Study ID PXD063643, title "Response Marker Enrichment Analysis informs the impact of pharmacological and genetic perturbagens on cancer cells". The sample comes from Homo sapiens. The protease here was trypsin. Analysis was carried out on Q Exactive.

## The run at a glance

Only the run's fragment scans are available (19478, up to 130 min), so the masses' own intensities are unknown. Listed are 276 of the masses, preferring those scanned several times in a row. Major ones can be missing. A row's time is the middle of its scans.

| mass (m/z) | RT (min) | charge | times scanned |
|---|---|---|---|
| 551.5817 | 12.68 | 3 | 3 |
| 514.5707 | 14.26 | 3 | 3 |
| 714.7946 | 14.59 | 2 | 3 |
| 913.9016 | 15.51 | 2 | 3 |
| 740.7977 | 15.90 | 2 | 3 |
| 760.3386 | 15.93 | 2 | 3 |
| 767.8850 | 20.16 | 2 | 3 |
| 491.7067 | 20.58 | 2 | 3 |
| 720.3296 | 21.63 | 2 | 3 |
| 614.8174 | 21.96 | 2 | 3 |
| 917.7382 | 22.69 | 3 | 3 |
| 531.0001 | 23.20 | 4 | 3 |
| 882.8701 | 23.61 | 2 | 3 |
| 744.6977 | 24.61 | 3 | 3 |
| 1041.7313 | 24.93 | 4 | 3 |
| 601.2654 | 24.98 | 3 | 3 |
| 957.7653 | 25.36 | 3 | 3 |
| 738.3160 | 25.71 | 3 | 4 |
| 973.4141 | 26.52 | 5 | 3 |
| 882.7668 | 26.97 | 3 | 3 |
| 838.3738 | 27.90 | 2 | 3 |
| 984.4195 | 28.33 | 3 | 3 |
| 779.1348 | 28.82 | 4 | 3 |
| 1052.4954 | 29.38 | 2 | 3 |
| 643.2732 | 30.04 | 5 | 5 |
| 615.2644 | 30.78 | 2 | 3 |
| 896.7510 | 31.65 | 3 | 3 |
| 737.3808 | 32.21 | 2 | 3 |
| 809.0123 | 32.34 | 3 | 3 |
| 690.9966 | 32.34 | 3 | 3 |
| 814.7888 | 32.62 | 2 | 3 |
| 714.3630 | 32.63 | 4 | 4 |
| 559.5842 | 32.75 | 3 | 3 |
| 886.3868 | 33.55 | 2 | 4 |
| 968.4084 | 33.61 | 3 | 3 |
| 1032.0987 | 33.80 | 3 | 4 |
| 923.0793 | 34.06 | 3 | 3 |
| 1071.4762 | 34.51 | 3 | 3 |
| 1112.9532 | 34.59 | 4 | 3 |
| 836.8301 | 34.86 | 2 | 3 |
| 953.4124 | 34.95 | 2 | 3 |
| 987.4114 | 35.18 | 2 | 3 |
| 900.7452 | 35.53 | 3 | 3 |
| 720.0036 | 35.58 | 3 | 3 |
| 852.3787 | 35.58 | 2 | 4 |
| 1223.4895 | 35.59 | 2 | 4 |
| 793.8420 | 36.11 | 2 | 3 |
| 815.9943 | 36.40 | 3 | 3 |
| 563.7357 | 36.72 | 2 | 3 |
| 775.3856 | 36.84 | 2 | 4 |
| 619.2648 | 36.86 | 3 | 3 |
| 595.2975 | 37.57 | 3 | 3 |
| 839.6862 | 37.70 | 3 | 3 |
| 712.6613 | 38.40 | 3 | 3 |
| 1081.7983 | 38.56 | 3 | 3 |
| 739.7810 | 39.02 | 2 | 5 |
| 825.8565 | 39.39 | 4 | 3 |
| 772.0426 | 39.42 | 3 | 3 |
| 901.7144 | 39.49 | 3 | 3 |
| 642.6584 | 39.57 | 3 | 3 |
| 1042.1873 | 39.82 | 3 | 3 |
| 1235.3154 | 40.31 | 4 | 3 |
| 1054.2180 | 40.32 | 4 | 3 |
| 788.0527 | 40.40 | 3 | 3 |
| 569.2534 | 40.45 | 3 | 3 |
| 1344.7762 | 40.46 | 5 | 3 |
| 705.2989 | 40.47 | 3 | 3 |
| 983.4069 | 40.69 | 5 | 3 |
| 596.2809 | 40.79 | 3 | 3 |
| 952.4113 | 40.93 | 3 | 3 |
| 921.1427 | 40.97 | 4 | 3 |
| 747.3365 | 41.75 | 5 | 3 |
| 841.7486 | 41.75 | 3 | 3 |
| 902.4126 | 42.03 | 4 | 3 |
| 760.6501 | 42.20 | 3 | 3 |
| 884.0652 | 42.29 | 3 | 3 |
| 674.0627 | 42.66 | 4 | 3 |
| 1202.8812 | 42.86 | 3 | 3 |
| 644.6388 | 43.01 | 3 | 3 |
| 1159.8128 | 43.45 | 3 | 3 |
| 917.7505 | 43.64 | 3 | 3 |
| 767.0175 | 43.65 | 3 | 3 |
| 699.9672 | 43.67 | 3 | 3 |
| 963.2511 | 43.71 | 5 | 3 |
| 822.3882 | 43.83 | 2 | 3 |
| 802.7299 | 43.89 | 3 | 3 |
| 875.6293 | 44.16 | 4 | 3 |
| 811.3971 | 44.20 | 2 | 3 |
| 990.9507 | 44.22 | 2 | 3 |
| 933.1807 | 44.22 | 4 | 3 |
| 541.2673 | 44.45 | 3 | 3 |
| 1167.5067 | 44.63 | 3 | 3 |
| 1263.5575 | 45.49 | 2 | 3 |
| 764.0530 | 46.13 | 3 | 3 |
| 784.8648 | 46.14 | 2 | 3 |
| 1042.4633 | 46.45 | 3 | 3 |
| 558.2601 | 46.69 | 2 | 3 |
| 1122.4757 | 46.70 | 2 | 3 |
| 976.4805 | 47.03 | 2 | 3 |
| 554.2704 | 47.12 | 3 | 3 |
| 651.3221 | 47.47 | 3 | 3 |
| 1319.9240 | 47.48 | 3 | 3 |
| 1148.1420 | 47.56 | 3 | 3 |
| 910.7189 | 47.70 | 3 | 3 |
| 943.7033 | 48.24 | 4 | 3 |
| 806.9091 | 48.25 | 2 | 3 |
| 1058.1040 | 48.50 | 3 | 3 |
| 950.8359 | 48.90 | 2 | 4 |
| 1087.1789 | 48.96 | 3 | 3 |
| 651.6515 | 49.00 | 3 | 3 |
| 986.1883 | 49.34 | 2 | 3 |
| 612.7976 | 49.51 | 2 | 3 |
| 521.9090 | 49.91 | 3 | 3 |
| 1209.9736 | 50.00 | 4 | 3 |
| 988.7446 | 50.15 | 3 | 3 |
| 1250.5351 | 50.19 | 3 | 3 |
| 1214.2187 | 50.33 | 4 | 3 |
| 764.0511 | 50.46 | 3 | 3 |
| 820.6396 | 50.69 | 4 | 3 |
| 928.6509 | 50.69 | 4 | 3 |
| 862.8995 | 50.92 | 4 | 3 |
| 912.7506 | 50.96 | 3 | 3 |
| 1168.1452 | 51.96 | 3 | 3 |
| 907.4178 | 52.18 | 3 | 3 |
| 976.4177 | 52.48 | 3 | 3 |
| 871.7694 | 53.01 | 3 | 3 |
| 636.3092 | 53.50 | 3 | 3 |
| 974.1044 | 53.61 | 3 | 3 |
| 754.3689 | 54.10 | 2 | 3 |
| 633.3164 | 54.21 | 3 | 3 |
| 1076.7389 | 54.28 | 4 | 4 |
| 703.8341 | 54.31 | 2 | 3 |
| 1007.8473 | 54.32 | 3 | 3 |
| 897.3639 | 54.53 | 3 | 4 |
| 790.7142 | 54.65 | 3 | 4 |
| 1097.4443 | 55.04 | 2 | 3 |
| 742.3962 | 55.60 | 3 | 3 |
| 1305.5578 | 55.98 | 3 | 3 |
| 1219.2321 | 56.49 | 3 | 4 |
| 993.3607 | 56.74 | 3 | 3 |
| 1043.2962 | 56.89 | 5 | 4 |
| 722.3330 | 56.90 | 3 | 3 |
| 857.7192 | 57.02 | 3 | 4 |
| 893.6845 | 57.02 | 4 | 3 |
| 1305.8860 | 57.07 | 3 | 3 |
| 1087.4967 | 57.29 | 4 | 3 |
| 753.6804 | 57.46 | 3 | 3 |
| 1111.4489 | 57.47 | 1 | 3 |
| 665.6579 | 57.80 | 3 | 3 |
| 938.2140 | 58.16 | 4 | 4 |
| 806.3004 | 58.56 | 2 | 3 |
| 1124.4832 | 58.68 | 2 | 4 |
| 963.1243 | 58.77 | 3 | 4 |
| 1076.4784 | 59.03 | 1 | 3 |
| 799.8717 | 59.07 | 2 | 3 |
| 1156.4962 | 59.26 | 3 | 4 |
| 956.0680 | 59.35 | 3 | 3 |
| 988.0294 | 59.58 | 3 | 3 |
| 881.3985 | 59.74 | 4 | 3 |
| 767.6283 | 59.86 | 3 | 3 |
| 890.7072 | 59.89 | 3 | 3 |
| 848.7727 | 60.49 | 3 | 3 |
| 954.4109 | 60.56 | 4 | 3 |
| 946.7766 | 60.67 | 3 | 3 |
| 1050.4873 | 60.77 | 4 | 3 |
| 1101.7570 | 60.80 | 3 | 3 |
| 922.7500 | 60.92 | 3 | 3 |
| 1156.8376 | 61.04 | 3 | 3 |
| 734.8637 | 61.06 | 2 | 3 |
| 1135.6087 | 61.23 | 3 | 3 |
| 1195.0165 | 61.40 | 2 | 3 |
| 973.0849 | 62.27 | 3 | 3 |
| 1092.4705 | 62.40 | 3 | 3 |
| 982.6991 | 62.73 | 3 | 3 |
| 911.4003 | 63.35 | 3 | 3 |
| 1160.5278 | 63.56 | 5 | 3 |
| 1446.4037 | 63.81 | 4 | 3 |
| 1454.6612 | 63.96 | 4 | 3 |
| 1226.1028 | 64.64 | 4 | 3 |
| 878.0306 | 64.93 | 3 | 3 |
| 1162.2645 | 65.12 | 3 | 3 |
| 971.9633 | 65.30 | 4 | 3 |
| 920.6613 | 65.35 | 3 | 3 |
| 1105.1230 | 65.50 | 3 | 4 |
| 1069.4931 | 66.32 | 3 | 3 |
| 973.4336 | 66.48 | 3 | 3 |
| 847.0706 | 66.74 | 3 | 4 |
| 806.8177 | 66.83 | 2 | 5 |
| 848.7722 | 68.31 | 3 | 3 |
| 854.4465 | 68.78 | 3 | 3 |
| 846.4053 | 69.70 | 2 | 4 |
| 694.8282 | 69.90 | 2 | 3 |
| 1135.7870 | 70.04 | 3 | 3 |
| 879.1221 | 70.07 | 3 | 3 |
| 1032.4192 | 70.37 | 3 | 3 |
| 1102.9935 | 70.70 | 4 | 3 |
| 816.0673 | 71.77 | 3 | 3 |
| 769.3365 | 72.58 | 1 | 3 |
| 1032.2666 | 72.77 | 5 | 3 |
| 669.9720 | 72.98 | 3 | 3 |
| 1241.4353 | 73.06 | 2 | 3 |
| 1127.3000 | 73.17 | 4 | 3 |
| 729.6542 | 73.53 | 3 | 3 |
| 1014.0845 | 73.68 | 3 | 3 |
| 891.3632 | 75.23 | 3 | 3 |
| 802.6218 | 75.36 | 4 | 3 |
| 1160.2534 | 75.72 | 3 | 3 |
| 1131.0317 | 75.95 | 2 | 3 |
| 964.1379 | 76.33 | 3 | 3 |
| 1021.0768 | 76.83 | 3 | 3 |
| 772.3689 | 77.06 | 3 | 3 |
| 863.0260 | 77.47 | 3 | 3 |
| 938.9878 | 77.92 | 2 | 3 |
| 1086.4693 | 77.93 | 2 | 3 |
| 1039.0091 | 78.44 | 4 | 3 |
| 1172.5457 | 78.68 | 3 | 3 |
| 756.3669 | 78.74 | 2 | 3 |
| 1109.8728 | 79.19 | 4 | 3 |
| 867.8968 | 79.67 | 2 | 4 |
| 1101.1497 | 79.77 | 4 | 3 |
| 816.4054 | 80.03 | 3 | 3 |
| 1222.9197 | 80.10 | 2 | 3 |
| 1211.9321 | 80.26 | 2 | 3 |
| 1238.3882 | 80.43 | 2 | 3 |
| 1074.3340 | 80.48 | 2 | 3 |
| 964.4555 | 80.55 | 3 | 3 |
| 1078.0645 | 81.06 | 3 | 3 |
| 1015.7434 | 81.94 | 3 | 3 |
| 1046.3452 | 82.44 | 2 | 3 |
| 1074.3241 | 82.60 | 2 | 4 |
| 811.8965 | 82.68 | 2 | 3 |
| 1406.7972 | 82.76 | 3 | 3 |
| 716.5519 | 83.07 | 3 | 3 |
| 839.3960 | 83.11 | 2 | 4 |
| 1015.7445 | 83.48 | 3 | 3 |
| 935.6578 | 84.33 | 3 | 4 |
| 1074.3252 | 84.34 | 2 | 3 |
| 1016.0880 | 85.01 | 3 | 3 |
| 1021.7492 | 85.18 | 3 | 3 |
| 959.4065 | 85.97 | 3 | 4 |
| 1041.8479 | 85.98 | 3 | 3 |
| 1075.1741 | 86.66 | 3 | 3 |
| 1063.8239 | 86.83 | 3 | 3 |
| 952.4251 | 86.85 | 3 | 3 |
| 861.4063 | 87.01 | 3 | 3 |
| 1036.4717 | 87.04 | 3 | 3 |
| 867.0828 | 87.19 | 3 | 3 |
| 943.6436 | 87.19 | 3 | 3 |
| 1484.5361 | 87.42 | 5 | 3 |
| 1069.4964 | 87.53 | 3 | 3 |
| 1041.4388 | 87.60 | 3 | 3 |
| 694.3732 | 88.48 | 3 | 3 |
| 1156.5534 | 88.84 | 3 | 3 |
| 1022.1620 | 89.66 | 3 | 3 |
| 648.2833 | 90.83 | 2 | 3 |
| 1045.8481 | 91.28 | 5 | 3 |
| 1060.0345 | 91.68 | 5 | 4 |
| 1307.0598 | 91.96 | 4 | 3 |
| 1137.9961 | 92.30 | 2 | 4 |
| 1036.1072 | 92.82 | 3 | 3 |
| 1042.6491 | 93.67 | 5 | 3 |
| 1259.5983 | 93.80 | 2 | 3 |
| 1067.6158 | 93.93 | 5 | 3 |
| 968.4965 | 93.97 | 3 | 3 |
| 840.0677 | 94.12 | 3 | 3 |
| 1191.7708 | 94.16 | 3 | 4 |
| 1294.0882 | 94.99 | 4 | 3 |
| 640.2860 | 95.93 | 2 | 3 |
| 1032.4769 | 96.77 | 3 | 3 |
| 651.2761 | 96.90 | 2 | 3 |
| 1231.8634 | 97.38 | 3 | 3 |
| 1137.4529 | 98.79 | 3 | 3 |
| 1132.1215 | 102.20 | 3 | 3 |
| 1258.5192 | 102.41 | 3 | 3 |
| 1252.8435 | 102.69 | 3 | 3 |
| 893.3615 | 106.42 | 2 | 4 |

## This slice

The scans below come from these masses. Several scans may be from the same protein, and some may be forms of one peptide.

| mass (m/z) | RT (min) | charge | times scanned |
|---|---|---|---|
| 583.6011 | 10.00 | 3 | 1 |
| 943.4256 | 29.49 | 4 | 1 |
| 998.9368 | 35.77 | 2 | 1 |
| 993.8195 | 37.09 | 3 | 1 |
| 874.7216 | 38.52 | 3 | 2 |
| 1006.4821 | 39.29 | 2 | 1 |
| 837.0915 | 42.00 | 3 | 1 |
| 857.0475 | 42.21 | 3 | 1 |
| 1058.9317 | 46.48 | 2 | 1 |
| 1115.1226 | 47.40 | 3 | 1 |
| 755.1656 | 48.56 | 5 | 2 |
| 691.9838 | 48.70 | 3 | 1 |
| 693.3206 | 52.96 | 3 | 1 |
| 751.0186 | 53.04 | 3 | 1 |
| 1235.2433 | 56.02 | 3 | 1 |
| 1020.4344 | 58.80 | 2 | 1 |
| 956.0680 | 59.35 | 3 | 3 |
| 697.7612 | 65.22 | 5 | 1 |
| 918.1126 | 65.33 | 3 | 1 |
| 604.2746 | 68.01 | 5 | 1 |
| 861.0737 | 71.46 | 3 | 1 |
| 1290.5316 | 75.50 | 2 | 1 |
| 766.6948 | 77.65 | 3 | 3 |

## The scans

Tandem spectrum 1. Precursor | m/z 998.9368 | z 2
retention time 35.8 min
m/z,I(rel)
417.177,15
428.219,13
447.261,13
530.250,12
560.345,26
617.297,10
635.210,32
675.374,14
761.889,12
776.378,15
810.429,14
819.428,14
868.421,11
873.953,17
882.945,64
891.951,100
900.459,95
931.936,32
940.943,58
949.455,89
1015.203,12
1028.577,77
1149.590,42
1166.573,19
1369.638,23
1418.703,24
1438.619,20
Matched peaks: {"b4-H3PO4": 417.177, "y4": 447.261, "y5": 560.345, "b6-H3PO4": 617.297, "y6": 675.374, "y14-H3PO4²⁺": 776.378, "y16-H3PO4²⁺": 868.421, "y9": 1028.577, "y12": 1369.638}
Leading candidate: YPSS[Phospho]ISSS[Phospho]PQKDLTQAK (70%) or YPSSIS[Phospho]SS[Phospho]PQKDLTQAK (10%) or YPS[Phospho]SISSS[Phospho]PQKDLTQAK (5%) or YPSS[Phospho]ISS[Phospho]SPQKDLTQAK (5%)
These differ only in where the modification sits.

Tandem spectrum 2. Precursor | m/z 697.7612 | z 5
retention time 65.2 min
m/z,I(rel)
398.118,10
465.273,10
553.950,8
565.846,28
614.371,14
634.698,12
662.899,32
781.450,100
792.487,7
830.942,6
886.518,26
Matched peaks: {"y10²⁺": 565.846, "y11²⁺": 614.371, "y12²⁺": 662.899, "y15-H3PO4²⁺": 781.450, "y7": 792.487, "y17-H3PO4²⁺": 886.518}
Leading candidate: ILEGPQQSLSGS[Phospho]PLQPIPAS[Phospho]PPPQIPPGLRPR (40%) or ILEGPQQS[Phospho]LSGSPLQPIPAS[Phospho]PPPQIPPGLRPR (10%) or ILEGPQQSLS[Phospho]GSPLQPIPAS[Phospho]PPPQIPPGLRPR (10%) or anything else (40%)
These differ only in where the modification sits.

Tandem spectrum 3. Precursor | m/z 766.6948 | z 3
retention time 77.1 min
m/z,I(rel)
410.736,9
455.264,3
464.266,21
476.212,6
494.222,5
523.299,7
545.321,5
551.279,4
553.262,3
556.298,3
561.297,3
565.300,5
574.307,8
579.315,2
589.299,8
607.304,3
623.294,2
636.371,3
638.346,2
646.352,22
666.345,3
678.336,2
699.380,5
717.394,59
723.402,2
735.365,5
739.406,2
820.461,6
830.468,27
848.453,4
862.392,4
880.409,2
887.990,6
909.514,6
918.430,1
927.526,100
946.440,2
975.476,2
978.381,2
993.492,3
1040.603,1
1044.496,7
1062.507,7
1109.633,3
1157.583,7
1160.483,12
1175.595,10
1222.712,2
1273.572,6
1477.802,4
Matched peaks: {"y8-H2O²⁺": 455.264, "y8²⁺": 464.266, "b5-H3PO4": 494.222, "b6-H3PO4": 607.304, "y5": 646.352, "y6-H2O": 699.380, "y6": 717.394, "y7": 830.468, "b9-H3PO4": 880.409, "y8-H2O": 909.514, "y8": 927.526, "b9": 978.381, "b10-H3PO4": 993.492, "y9": 1040.603, "y10-H3PO4": 1109.633, "b11-H3PO4": 1160.483, "y11-H3PO4": 1222.712, "b12-H3PO4": 1273.572}
Leading candidate: EPT[Phospho]PSIASDIS[Phospho]LPIATQELR (65%) or EPTPS[Phospho]IASDIS[Phospho]LPIATQELR (20%) or EPTPSIAS[Phospho]DIS[Phospho]LPIATQELR (10%)
These differ only in where the modification sits.

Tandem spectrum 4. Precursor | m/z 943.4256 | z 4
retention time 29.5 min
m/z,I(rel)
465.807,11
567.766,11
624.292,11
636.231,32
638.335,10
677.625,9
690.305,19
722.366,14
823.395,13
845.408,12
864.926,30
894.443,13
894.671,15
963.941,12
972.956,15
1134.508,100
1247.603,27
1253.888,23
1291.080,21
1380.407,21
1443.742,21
Matched peaks: {"y11²⁺": 567.766, "y12²⁺": 624.292, "b5": 638.335, "y6": 690.305, "y14²⁺": 722.366, "b7-NH3": 845.408, "y17²⁺": 864.926, "b20-H3PO4²⁺": 972.956, "y11": 1134.508, "y12": 1247.603, "y14": 1443.742}
Leading candidate: KTS[Phospho]IKSHMSGS[Phospho]PGPGGSNTAPSTPVIGGSDKPGMEEK (10%) or KTSIKSHMSGS[Phospho]PGPGGS[Phospho]NTAPSTPVIGGSDKPGMEEK (5%) or KTSIKS[Phospho]HMSGS[Phospho]PGPGGSNTAPSTPVIGGSDKPGMEEK (5%) or KTSIKSHMS[Phospho]GS[Phospho]PGPGGSNTAPSTPVIGGSDKPGMEEK (5%) or anything else (75%)
These differ only in where the modification sits.

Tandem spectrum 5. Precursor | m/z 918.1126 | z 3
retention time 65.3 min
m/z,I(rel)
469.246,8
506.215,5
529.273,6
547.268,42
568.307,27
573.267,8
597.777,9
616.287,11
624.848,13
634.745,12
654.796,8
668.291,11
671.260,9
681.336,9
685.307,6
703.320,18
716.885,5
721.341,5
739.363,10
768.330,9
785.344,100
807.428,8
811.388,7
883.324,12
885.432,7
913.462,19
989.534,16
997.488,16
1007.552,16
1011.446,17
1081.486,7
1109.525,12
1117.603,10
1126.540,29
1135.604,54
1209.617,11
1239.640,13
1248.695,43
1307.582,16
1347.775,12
Matched peaks: {"y9²⁺": 506.215, "y5": 547.268, "b10²⁺": 568.307, "y6-H3PO4": 616.287, "b11²⁺": 624.848, "y7-H3PO4": 703.320, "b7": 807.428, "y9-H3PO4": 913.462, "b9-H2O": 989.534, "b9": 1007.552, "y9": 1011.446, "b10-H2O": 1117.603, "b10": 1135.604, "b11": 1248.695, "y13-H3PO4": 1307.582, "b12": 1347.775}
Leading candidate: ELLVSQHTVQLVGGLS[Phospho]PLSS[Phospho]PSDTK (80%) or ELLVSQHTVQLVGGLS[Phospho]PLS[Phospho]SPSDTK (5%)
These differ only in where the modification sits.

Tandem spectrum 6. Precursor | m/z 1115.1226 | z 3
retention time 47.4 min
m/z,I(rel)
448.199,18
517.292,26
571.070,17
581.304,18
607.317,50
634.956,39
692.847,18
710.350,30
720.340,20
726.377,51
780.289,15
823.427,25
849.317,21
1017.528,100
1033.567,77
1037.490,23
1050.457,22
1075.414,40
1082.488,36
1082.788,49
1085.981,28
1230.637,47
Matched peaks: {"y8²⁺": 517.292, "y4": 581.304, "y5": 710.350, "b7": 780.289, "y6": 823.427, "b8-H3PO4": 849.317, "y8": 1033.567, "b10-H3PO4": 1075.414, "y18²⁺": 1085.981, "y10-H2O": 1230.637}
Leading candidate: KGFN[Deamidated]GC[Carbamidomethyl]DS[Phospho]PEPDGEDS[Phospho]LEQSPLLEDKYR (75%) or KGFNGC[Carbamidomethyl]DS[Phospho]PEPDGEDSLEQS[Phospho]PLLEDKYR at M+1 (10%)

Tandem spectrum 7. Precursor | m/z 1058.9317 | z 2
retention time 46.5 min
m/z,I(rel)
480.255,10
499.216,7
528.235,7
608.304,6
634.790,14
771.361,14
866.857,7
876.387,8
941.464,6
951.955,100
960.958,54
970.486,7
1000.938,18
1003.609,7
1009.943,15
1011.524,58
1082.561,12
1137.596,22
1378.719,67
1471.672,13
Matched peaks: {"b5-H3PO4": 499.216, "y5": 608.304, "y6": 771.361, "y8": 941.464, "parent-H3PO4²⁺": 1009.943, "y10": 1137.596}
Leading candidate: RS[Phospho]DSASS[Phospho]EPVGIYQGFEK (25%) or RSDS[Phospho]ASS[Phospho]EPVGIYQGFEK (25%) or RSDSAS[Phospho]S[Phospho]EPVGIYQGFEK (15%) or RS[Phospho]DSAS[Phospho]SEPVGIYQGFEK (10%) or anything else (25%)
These differ only in where the modification sits.

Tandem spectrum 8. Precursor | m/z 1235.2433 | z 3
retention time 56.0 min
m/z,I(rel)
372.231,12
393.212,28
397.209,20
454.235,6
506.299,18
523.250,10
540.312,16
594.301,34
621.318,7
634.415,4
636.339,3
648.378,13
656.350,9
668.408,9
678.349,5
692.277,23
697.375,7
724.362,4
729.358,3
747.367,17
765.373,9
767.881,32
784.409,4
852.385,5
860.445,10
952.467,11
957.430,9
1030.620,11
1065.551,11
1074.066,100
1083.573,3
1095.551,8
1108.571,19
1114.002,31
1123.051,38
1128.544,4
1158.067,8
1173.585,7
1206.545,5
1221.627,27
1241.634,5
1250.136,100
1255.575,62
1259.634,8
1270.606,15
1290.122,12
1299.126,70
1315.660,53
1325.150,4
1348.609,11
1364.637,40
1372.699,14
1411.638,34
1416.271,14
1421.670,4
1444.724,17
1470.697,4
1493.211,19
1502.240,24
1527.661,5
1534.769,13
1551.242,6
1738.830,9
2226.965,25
Matched peaks: {"y3": 372.231, "b4": 393.212, "internal PALD": 397.209, "b5": 506.299, "internal PPAQE": 523.250, "y5": 540.312, "b6": 621.318, "y12-H3PO4²⁺": 648.378, "y6": 668.408, "b7": 678.349, "y12²⁺": 697.375, "y13-NH3²⁺": 724.362, "b8-H2O": 747.367, "b8": 765.373, "b9-H2O": 860.445, "y9": 1030.620, "y20-H3PO4²⁺": 1074.066, "y20²⁺": 1123.051, "y21²⁺": 1206.545, "y23-H3PO4²⁺": 1270.606, "y24-H3PO4²⁺": 1299.126, "y25-H3PO4²⁺": 1364.637, "y28-H3PO4²⁺": 1493.211}
Leading candidate: [Gln->pyro-Glu]-QLPALDGSLMGPES[Phospho]PPAQEEEAPVS[Phospho]PHKKPAPQK (90%)

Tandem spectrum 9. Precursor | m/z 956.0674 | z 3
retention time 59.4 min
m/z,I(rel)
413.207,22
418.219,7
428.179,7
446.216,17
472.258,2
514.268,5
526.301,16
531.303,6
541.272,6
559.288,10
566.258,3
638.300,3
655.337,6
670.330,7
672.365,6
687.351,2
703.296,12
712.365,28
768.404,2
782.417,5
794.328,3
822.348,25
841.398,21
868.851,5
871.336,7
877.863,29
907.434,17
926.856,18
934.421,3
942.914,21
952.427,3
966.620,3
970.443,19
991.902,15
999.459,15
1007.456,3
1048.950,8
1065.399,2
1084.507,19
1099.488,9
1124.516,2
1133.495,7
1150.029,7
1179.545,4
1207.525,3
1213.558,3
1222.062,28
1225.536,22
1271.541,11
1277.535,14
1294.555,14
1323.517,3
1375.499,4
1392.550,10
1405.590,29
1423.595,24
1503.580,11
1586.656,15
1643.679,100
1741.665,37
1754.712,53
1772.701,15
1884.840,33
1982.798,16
Matched peaks: {"y3": 413.207, "y4": 526.301, "y5": 655.337, "y6": 712.365, "b8-H2O": 768.404, "y7": 841.398, "y15-H3PO4²⁺": 871.336, "y8-H2O": 952.427, "y8": 970.443, "y17-H3PO4²⁺": 991.902, "y9": 1099.488, "y20-H3PO4²⁺": 1133.495, "y11-H3PO4": 1225.536, "y11": 1323.517, "y12-H3PO4": 1392.550, "y15-H3PO4": 1741.665, "y17-H3PO4": 1982.798}
Leading candidate: VQSGMGLILQGYES[Phospho]GS[Phospho]EEEGEIHEK (65%) or VQSGMGLILQGY[Phospho]ESGS[Phospho]EEEGEIHEK (30%) or VQSGMGLILQGY[Phospho]ES[Phospho]GSEEEGEIHEK (5%)
These differ only in where the modification sits.

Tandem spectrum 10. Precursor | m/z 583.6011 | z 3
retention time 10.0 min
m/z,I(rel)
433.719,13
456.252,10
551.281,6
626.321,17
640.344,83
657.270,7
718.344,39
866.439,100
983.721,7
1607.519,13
Matched peaks: {"y8²⁺": 433.719, "y4": 456.252, "y12²⁺": 626.321, "y6": 640.344, "y14-H3PO4²⁺": 718.344, "y8": 866.439}
Leading candidate: SKS[Phospho]DGEAKPEPSPSPR (85%) or anything else (15%)

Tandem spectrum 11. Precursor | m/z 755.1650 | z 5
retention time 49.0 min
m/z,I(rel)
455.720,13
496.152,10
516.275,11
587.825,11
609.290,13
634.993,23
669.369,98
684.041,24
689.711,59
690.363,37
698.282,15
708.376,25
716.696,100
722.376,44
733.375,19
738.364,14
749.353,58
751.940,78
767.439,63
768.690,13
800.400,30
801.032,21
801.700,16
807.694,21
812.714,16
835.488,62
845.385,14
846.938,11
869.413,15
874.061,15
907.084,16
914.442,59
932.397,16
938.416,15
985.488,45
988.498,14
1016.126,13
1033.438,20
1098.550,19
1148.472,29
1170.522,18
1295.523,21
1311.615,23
Matched peaks: nothing assigned
Leading candidate: no peptide assigned

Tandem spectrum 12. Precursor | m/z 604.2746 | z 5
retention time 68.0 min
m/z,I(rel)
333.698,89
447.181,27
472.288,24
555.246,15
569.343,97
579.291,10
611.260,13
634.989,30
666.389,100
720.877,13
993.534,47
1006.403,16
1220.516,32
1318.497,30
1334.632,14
Matched peaks: {"y6²⁺": 333.698, "y4": 472.288, "y5": 569.343, "y6": 666.389, "y9": 993.534, "b9-H3PO4": 1006.403, "b11-H3PO4": 1220.516, "b11": 1318.497}
Leading candidate: KTS[Phospho]FDQDSDVDIFPSDFPTEPPSLPR (25%) or KTSFDQDS[Phospho]DVDIFPSDFPTEPPSLPR (15%) or KT[Phospho]SFDQDSDVDIFPSDFPTEPPSLPR (15%) or anything else (45%)
These differ only in where the modification sits.

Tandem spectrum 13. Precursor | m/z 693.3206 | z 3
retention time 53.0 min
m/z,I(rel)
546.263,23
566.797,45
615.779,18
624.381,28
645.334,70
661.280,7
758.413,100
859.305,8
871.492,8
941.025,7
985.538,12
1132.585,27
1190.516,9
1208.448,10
Matched peaks: {"y4": 546.263, "y5": 645.334, "y6": 758.413, "b7": 859.305, "y7": 871.492, "y8": 985.538}
Leading candidate: KFS[Phospho]AAC[Carbamidomethyl]NFSNILVNQER (60%) or KFSAAC[Carbamidomethyl]NFS[Phospho]NILVNQER (30%)
These differ only in where the modification sits.

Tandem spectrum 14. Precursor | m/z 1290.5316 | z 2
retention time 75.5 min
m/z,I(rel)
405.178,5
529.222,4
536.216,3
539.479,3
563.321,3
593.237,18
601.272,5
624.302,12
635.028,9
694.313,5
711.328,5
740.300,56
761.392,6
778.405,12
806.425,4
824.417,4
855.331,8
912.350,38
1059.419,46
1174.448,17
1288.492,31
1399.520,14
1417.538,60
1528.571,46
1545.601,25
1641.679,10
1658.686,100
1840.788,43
Matched peaks: {"y3": 405.178, "b5": 529.222, "y4": 536.216, "y5": 593.237, "b6-H2O": 624.302, "b7-H3PO4": 711.328, "y6": 740.300, "b8-H3PO4": 824.417, "y7": 855.331, "y8": 912.350, "y9": 1059.419, "y10": 1174.448, "y11": 1288.492, "y12-H2O": 1399.520, "y12": 1417.538, "y13-NH3": 1528.571, "y13": 1545.601, "y14-NH3": 1641.679, "y14": 1658.686, "b16": 1840.788}
Leading candidate: EEVGNIS[Phospho]ILQENDFGDFGMDDR (99%)

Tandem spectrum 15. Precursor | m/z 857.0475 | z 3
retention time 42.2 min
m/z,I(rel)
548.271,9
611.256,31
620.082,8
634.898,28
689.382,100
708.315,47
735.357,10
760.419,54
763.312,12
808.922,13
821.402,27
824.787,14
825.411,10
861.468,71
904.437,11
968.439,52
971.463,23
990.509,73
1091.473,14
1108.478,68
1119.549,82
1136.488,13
Matched peaks: {"y7": 689.382, "b6": 708.315, "y8": 760.419, "b7": 821.402, "y9": 861.468, "b8-CH4SO": 904.437, "b8": 968.439, "y10": 990.509, "y11": 1119.549}
Leading candidate: SFSKEELM[Oxidation]SS[Phospho]DLEETAGSTSIPK (55%) or SFSKEELM[Oxidation]S[Phospho]SDLEETAGSTSIPK (35%)
These differ only in where the modification sits.

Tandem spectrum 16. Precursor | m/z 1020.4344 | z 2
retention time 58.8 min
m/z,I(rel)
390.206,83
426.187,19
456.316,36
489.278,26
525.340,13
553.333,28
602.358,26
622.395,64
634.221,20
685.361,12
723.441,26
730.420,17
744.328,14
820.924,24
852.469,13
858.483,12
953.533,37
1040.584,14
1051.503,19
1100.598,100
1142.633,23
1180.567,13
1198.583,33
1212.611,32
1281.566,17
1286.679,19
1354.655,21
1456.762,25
Matched peaks: {"y4": 456.316, "y5-H3PO4": 525.340, "y6-H3PO4": 622.395, "y7-H3PO4": 723.441, "b8-H3PO4": 744.328, "y8-H3PO4": 852.469, "y9-H3PO4": 953.533, "y9": 1051.503, "y10-H3PO4": 1100.598, "y10-H2O": 1180.567, "y10": 1198.583, "y12-H3PO4": 1286.679}
Leading candidate: ANS[Phospho]TSDSVFTETPS[Phospho]PVLK (35%) or ANSTS[Phospho]DSVFTETPS[Phospho]PVLK (25%) or ANST[Phospho]SDSVFTETPS[Phospho]PVLK (20%) or ANSTSDS[Phospho]VFTETPS[Phospho]PVLK (10%)
These differ only in where the modification sits.

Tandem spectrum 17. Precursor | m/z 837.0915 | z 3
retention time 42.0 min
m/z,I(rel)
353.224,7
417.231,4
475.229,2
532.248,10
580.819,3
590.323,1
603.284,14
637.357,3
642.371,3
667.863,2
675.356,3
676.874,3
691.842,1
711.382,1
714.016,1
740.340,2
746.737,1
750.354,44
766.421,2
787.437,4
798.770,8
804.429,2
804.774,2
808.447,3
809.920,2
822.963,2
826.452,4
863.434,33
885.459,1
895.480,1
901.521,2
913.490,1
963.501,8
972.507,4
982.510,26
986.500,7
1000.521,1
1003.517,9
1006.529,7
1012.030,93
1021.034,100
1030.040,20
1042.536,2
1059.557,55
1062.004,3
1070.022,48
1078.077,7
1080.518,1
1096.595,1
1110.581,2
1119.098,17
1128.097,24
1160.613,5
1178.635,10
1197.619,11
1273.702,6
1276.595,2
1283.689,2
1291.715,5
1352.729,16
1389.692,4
Matched peaks: {"b4-H2O": 353.224, "y4": 475.229, "y5": 532.248, "b11-NH3²⁺": 590.323, "y6": 603.284, "b12²⁺": 642.371, "b13-H3PO4²⁺": 676.874, "y14-H2O²⁺": 740.340, "y7": 750.354, "b7": 787.437, "parent-H3PO4³⁺": 804.429, "y8": 863.434, "y18-H3PO4²⁺": 972.507, "y19-H3PO4²⁺": 1021.034, "y10-NH3": 1042.536, "y10": 1059.557, "y19²⁺": 1070.022, "b21²⁺": 1110.581, "b22-H3PO4²⁺": 1119.098, "y21-H3PO4²⁺": 1128.097, "b12": 1283.689, "b13-H3PO4": 1352.729}
Leading candidate: GVTIPYRPKPSSS[Phospho]PVIFAGGQDR (85%) or GVTIPYRPKPS[Phospho]SSPVIFAGGQDR (5%)
These differ only in where the modification sits.

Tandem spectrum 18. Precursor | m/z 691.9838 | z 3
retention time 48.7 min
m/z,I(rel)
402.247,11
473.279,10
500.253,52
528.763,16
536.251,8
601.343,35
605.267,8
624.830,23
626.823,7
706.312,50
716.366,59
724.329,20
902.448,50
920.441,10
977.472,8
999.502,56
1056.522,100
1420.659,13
Matched peaks: {"y3": 402.247, "y4": 473.279, "y8²⁺": 500.253, "y9²⁺": 528.763, "b7-H3PO4": 536.251, "y5": 601.343, "y11²⁺": 626.823, "y6": 716.366, "b9-H3PO4": 724.329, "y7": 902.448, "b11-H3PO4": 920.441, "b12-H3PO4": 977.472, "y8": 999.502, "y9": 1056.522}
Leading candidate: S[Phospho]PPGSGASTPVGPWDQAVQR (60%) or SPPGSGAST[Phospho]PVGPWDQAVQR (10%) or SPPGS[Phospho]GASTPVGPWDQAVQR (10%) or SPPGSGAS[Phospho]TPVGPWDQAVQR (5%)
These differ only in where the modification sits.

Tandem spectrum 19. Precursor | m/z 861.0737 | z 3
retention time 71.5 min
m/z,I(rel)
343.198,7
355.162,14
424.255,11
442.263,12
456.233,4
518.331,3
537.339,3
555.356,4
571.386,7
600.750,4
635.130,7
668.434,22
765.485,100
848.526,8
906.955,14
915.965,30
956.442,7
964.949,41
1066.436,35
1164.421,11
Matched peaks: {"internal PEQ": 355.162, "b5-H2O": 424.255, "b5": 442.263, "internal PPPLL": 518.331, "b6-H2O": 537.339, "b6": 555.356, "y5": 571.386, "y6": 668.434, "y7": 765.485, "y8-H3PO4": 848.526, "y17-H3PO4²⁺": 964.949}
Leading candidate: ASLVALPEQTAS[Phospho]EEET[Phospho]PPPLLTK (55%) or ASLVALPEQT[Phospho]ASEEET[Phospho]PPPLLTK (30%) or anything else (15%)
These differ only in where the modification sits.

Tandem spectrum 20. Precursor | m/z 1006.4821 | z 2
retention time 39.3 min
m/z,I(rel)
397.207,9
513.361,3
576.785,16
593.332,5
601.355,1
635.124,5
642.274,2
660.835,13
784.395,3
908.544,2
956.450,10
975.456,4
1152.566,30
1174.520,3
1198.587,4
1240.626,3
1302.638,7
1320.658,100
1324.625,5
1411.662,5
Matched peaks: {"b4-H3PO4": 397.207, "y12²⁺": 576.785, "b6-H3PO4": 593.332, "y14²⁺": 660.835, "y8": 784.395, "b9": 956.450, "y12": 1152.566, "y14-H2O": 1302.638, "y14": 1320.658}
Leading candidate: S[Phospho]VIDPVPAPVGDSHVDGAAK at M+1 (90%)

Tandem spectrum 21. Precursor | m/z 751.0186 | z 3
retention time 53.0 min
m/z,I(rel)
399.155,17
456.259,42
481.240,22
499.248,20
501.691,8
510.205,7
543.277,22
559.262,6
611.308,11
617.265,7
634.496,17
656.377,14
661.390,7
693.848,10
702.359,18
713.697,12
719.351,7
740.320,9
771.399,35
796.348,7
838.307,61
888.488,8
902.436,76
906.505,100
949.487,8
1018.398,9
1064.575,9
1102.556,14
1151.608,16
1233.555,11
Matched peaks: {"y4": 456.259, "b9-NH3²⁺": 510.205, "y10-NH3²⁺": 543.277, "b11-NH3²⁺": 617.265, "y6": 656.377, "b7-H3PO4": 740.320, "y7": 771.399, "b7": 838.307, "y8": 902.436, "b9-H2O": 1018.398, "y10": 1102.556}
Leading candidate: RGS[Phospho]DIDNPTLTVMDISPPSR (90%)

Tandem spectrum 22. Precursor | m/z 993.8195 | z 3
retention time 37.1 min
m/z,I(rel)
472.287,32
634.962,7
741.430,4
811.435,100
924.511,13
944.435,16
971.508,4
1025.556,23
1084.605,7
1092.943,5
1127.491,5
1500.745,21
Matched peaks: {"b7": 741.430, "y7": 811.435, "y8": 924.511, "b9": 971.508, "y9": 1025.556, "b10": 1084.605, "b14": 1500.745}
Leading candidate: LKGQVSQETLSEEASS[Phospho]QATLPNQPVEK at M+1 (55%) or LKGQVSQETLSEEAS[Phospho]SQATLPNQPVEK at M+1 (25%) or LKGQVSQETLS[Phospho]EEASSQATLPNQPVEK at M+1 (10%)
These differ only in where the modification sits.

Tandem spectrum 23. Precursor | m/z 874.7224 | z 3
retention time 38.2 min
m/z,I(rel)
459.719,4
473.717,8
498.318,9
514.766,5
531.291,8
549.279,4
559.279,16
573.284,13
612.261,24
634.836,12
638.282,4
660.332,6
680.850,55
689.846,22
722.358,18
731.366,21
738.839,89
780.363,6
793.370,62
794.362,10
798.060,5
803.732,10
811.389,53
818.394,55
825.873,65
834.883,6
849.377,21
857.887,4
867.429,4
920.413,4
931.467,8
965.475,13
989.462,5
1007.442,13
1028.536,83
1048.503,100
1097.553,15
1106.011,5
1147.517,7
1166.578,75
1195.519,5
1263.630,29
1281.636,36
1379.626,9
Matched peaks: {"y9²⁺": 514.766, "y4": 531.291, "y10-H3PO4²⁺": 549.279, "b12-H3PO4²⁺": 573.284, "internal PAGQEE": 612.261, "y5": 660.332, "y13-H3PO4²⁺": 689.846, "y6": 731.366, "y13²⁺": 738.839, "y14-H3PO4²⁺": 780.363, "b8-H2O": 793.370, "b8-NH3": 794.362, "b8": 811.389, "y7": 818.394, "y8": 931.467, "b10": 965.475, "y9": 1028.536, "b11-H3PO4": 1048.503, "y10-H3PO4": 1097.553, "y10": 1195.519, "y12-H3PO4": 1281.636, "y12": 1379.626}
Leading candidate: KAPAGQEEPGT[Phospho]PPSS[Phospho]PLSAEQLDR (85%) or anything else (15%)

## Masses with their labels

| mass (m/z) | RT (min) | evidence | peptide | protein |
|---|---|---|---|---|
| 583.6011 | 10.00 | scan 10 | SKS[Phospho]DGEAKPEPSPSPR | DNMT1 |
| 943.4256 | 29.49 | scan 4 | KTS[Phospho]IKSHMSGS[Phospho]PGPGGSNTAPSTPVIGGSDKPGMEEK (only a guess) | ESYT2, if the peptide is right |
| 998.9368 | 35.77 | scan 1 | YPSS[Phospho]ISSS[Phospho]PQKDLTQAK (site uncertain) | UBAP2L |
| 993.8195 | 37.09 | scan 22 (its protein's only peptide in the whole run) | LKGQVSQETLSEEASS[Phospho]QATLPNQPVEK at M+1 (site uncertain) | FANCI (rests on one peptide) |
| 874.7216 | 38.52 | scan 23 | KAPAGQEEPGT[Phospho]PPSS[Phospho]PLSAEQLDR | UNG |
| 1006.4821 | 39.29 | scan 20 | S[Phospho]VIDPVPAPVGDSHVDGAAK at M+1 | PAK2 |
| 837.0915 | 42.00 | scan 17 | GVTIPYRPKPSSS[Phospho]PVIFAGGQDR (site uncertain) | PCBP2 |
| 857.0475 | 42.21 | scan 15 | SFSKEELM[Oxidation]SS[Phospho]DLEETAGSTSIPK (site uncertain) | NOP56 |
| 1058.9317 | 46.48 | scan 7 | RS[Phospho]DSASS[Phospho]EPVGIYQGFEK (only a guess) | PRKCD, if the peptide is right |
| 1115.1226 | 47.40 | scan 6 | KGFN[Deamidated]GC[Carbamidomethyl]DS[Phospho]PEPDGEDS[Phospho]LEQSPLLEDKYR (modification uncertain) | MEF2D |
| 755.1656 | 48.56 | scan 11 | no label | - |
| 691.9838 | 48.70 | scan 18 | S[Phospho]PPGSGASTPVGPWDQAVQR (site uncertain) | SSH3 |
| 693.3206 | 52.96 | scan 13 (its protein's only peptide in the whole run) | KFS[Phospho]AAC[Carbamidomethyl]NFSNILVNQER (site uncertain) | EEPD1 (rests on one peptide) |
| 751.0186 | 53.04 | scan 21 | RGS[Phospho]DIDNPTLTVMDISPPSR | MAP3K2 |
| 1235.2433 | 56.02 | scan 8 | [Gln->pyro-Glu]-QLPALDGSLMGPES[Phospho]PPAQEEEAPVS[Phospho]PHKKPAPQK | KRI1 |
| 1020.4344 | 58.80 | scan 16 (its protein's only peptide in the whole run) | ANS[Phospho]TSDSVFTETPS[Phospho]PVLK (site uncertain) | CDC42EP3 (rests on one peptide) |
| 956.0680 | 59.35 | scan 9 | VQSGMGLILQGYES[Phospho]GS[Phospho]EEEGEIHEK (site uncertain) | PRP4K |
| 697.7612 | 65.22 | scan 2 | ILEGPQQSLSGS[Phospho]PLQPIPAS[Phospho]PPPQIPPGLRPR (only a guess) | POLR1G, if the peptide is right |
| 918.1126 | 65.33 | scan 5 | ELLVSQHTVQLVGGLS[Phospho]PLSS[Phospho]PSDTK (site uncertain) | ACIN1 |
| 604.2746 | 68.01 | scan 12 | KTS[Phospho]FDQDSDVDIFPSDFPTEPPSLPR (only a guess) | TOP2B, if the peptide is right |
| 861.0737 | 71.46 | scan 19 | ASLVALPEQTAS[Phospho]EEET[Phospho]PPPLLTK (site uncertain) | ACIN1 |
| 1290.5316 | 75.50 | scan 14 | EEVGNIS[Phospho]ILQENDFGDFGMDDR | RAD21 |
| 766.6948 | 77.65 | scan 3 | EPT[Phospho]PSIASDIS[Phospho]LPIATQELR (site uncertain) | ESYT2 |

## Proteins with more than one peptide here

- Scans 5 and 19: 2 peptides of Apoptotic chromatin condensation inducer in the nucleus (ACIN1, Q9UKV3). These scans cover residues 399-421 and 463-487 of its 1341 residues.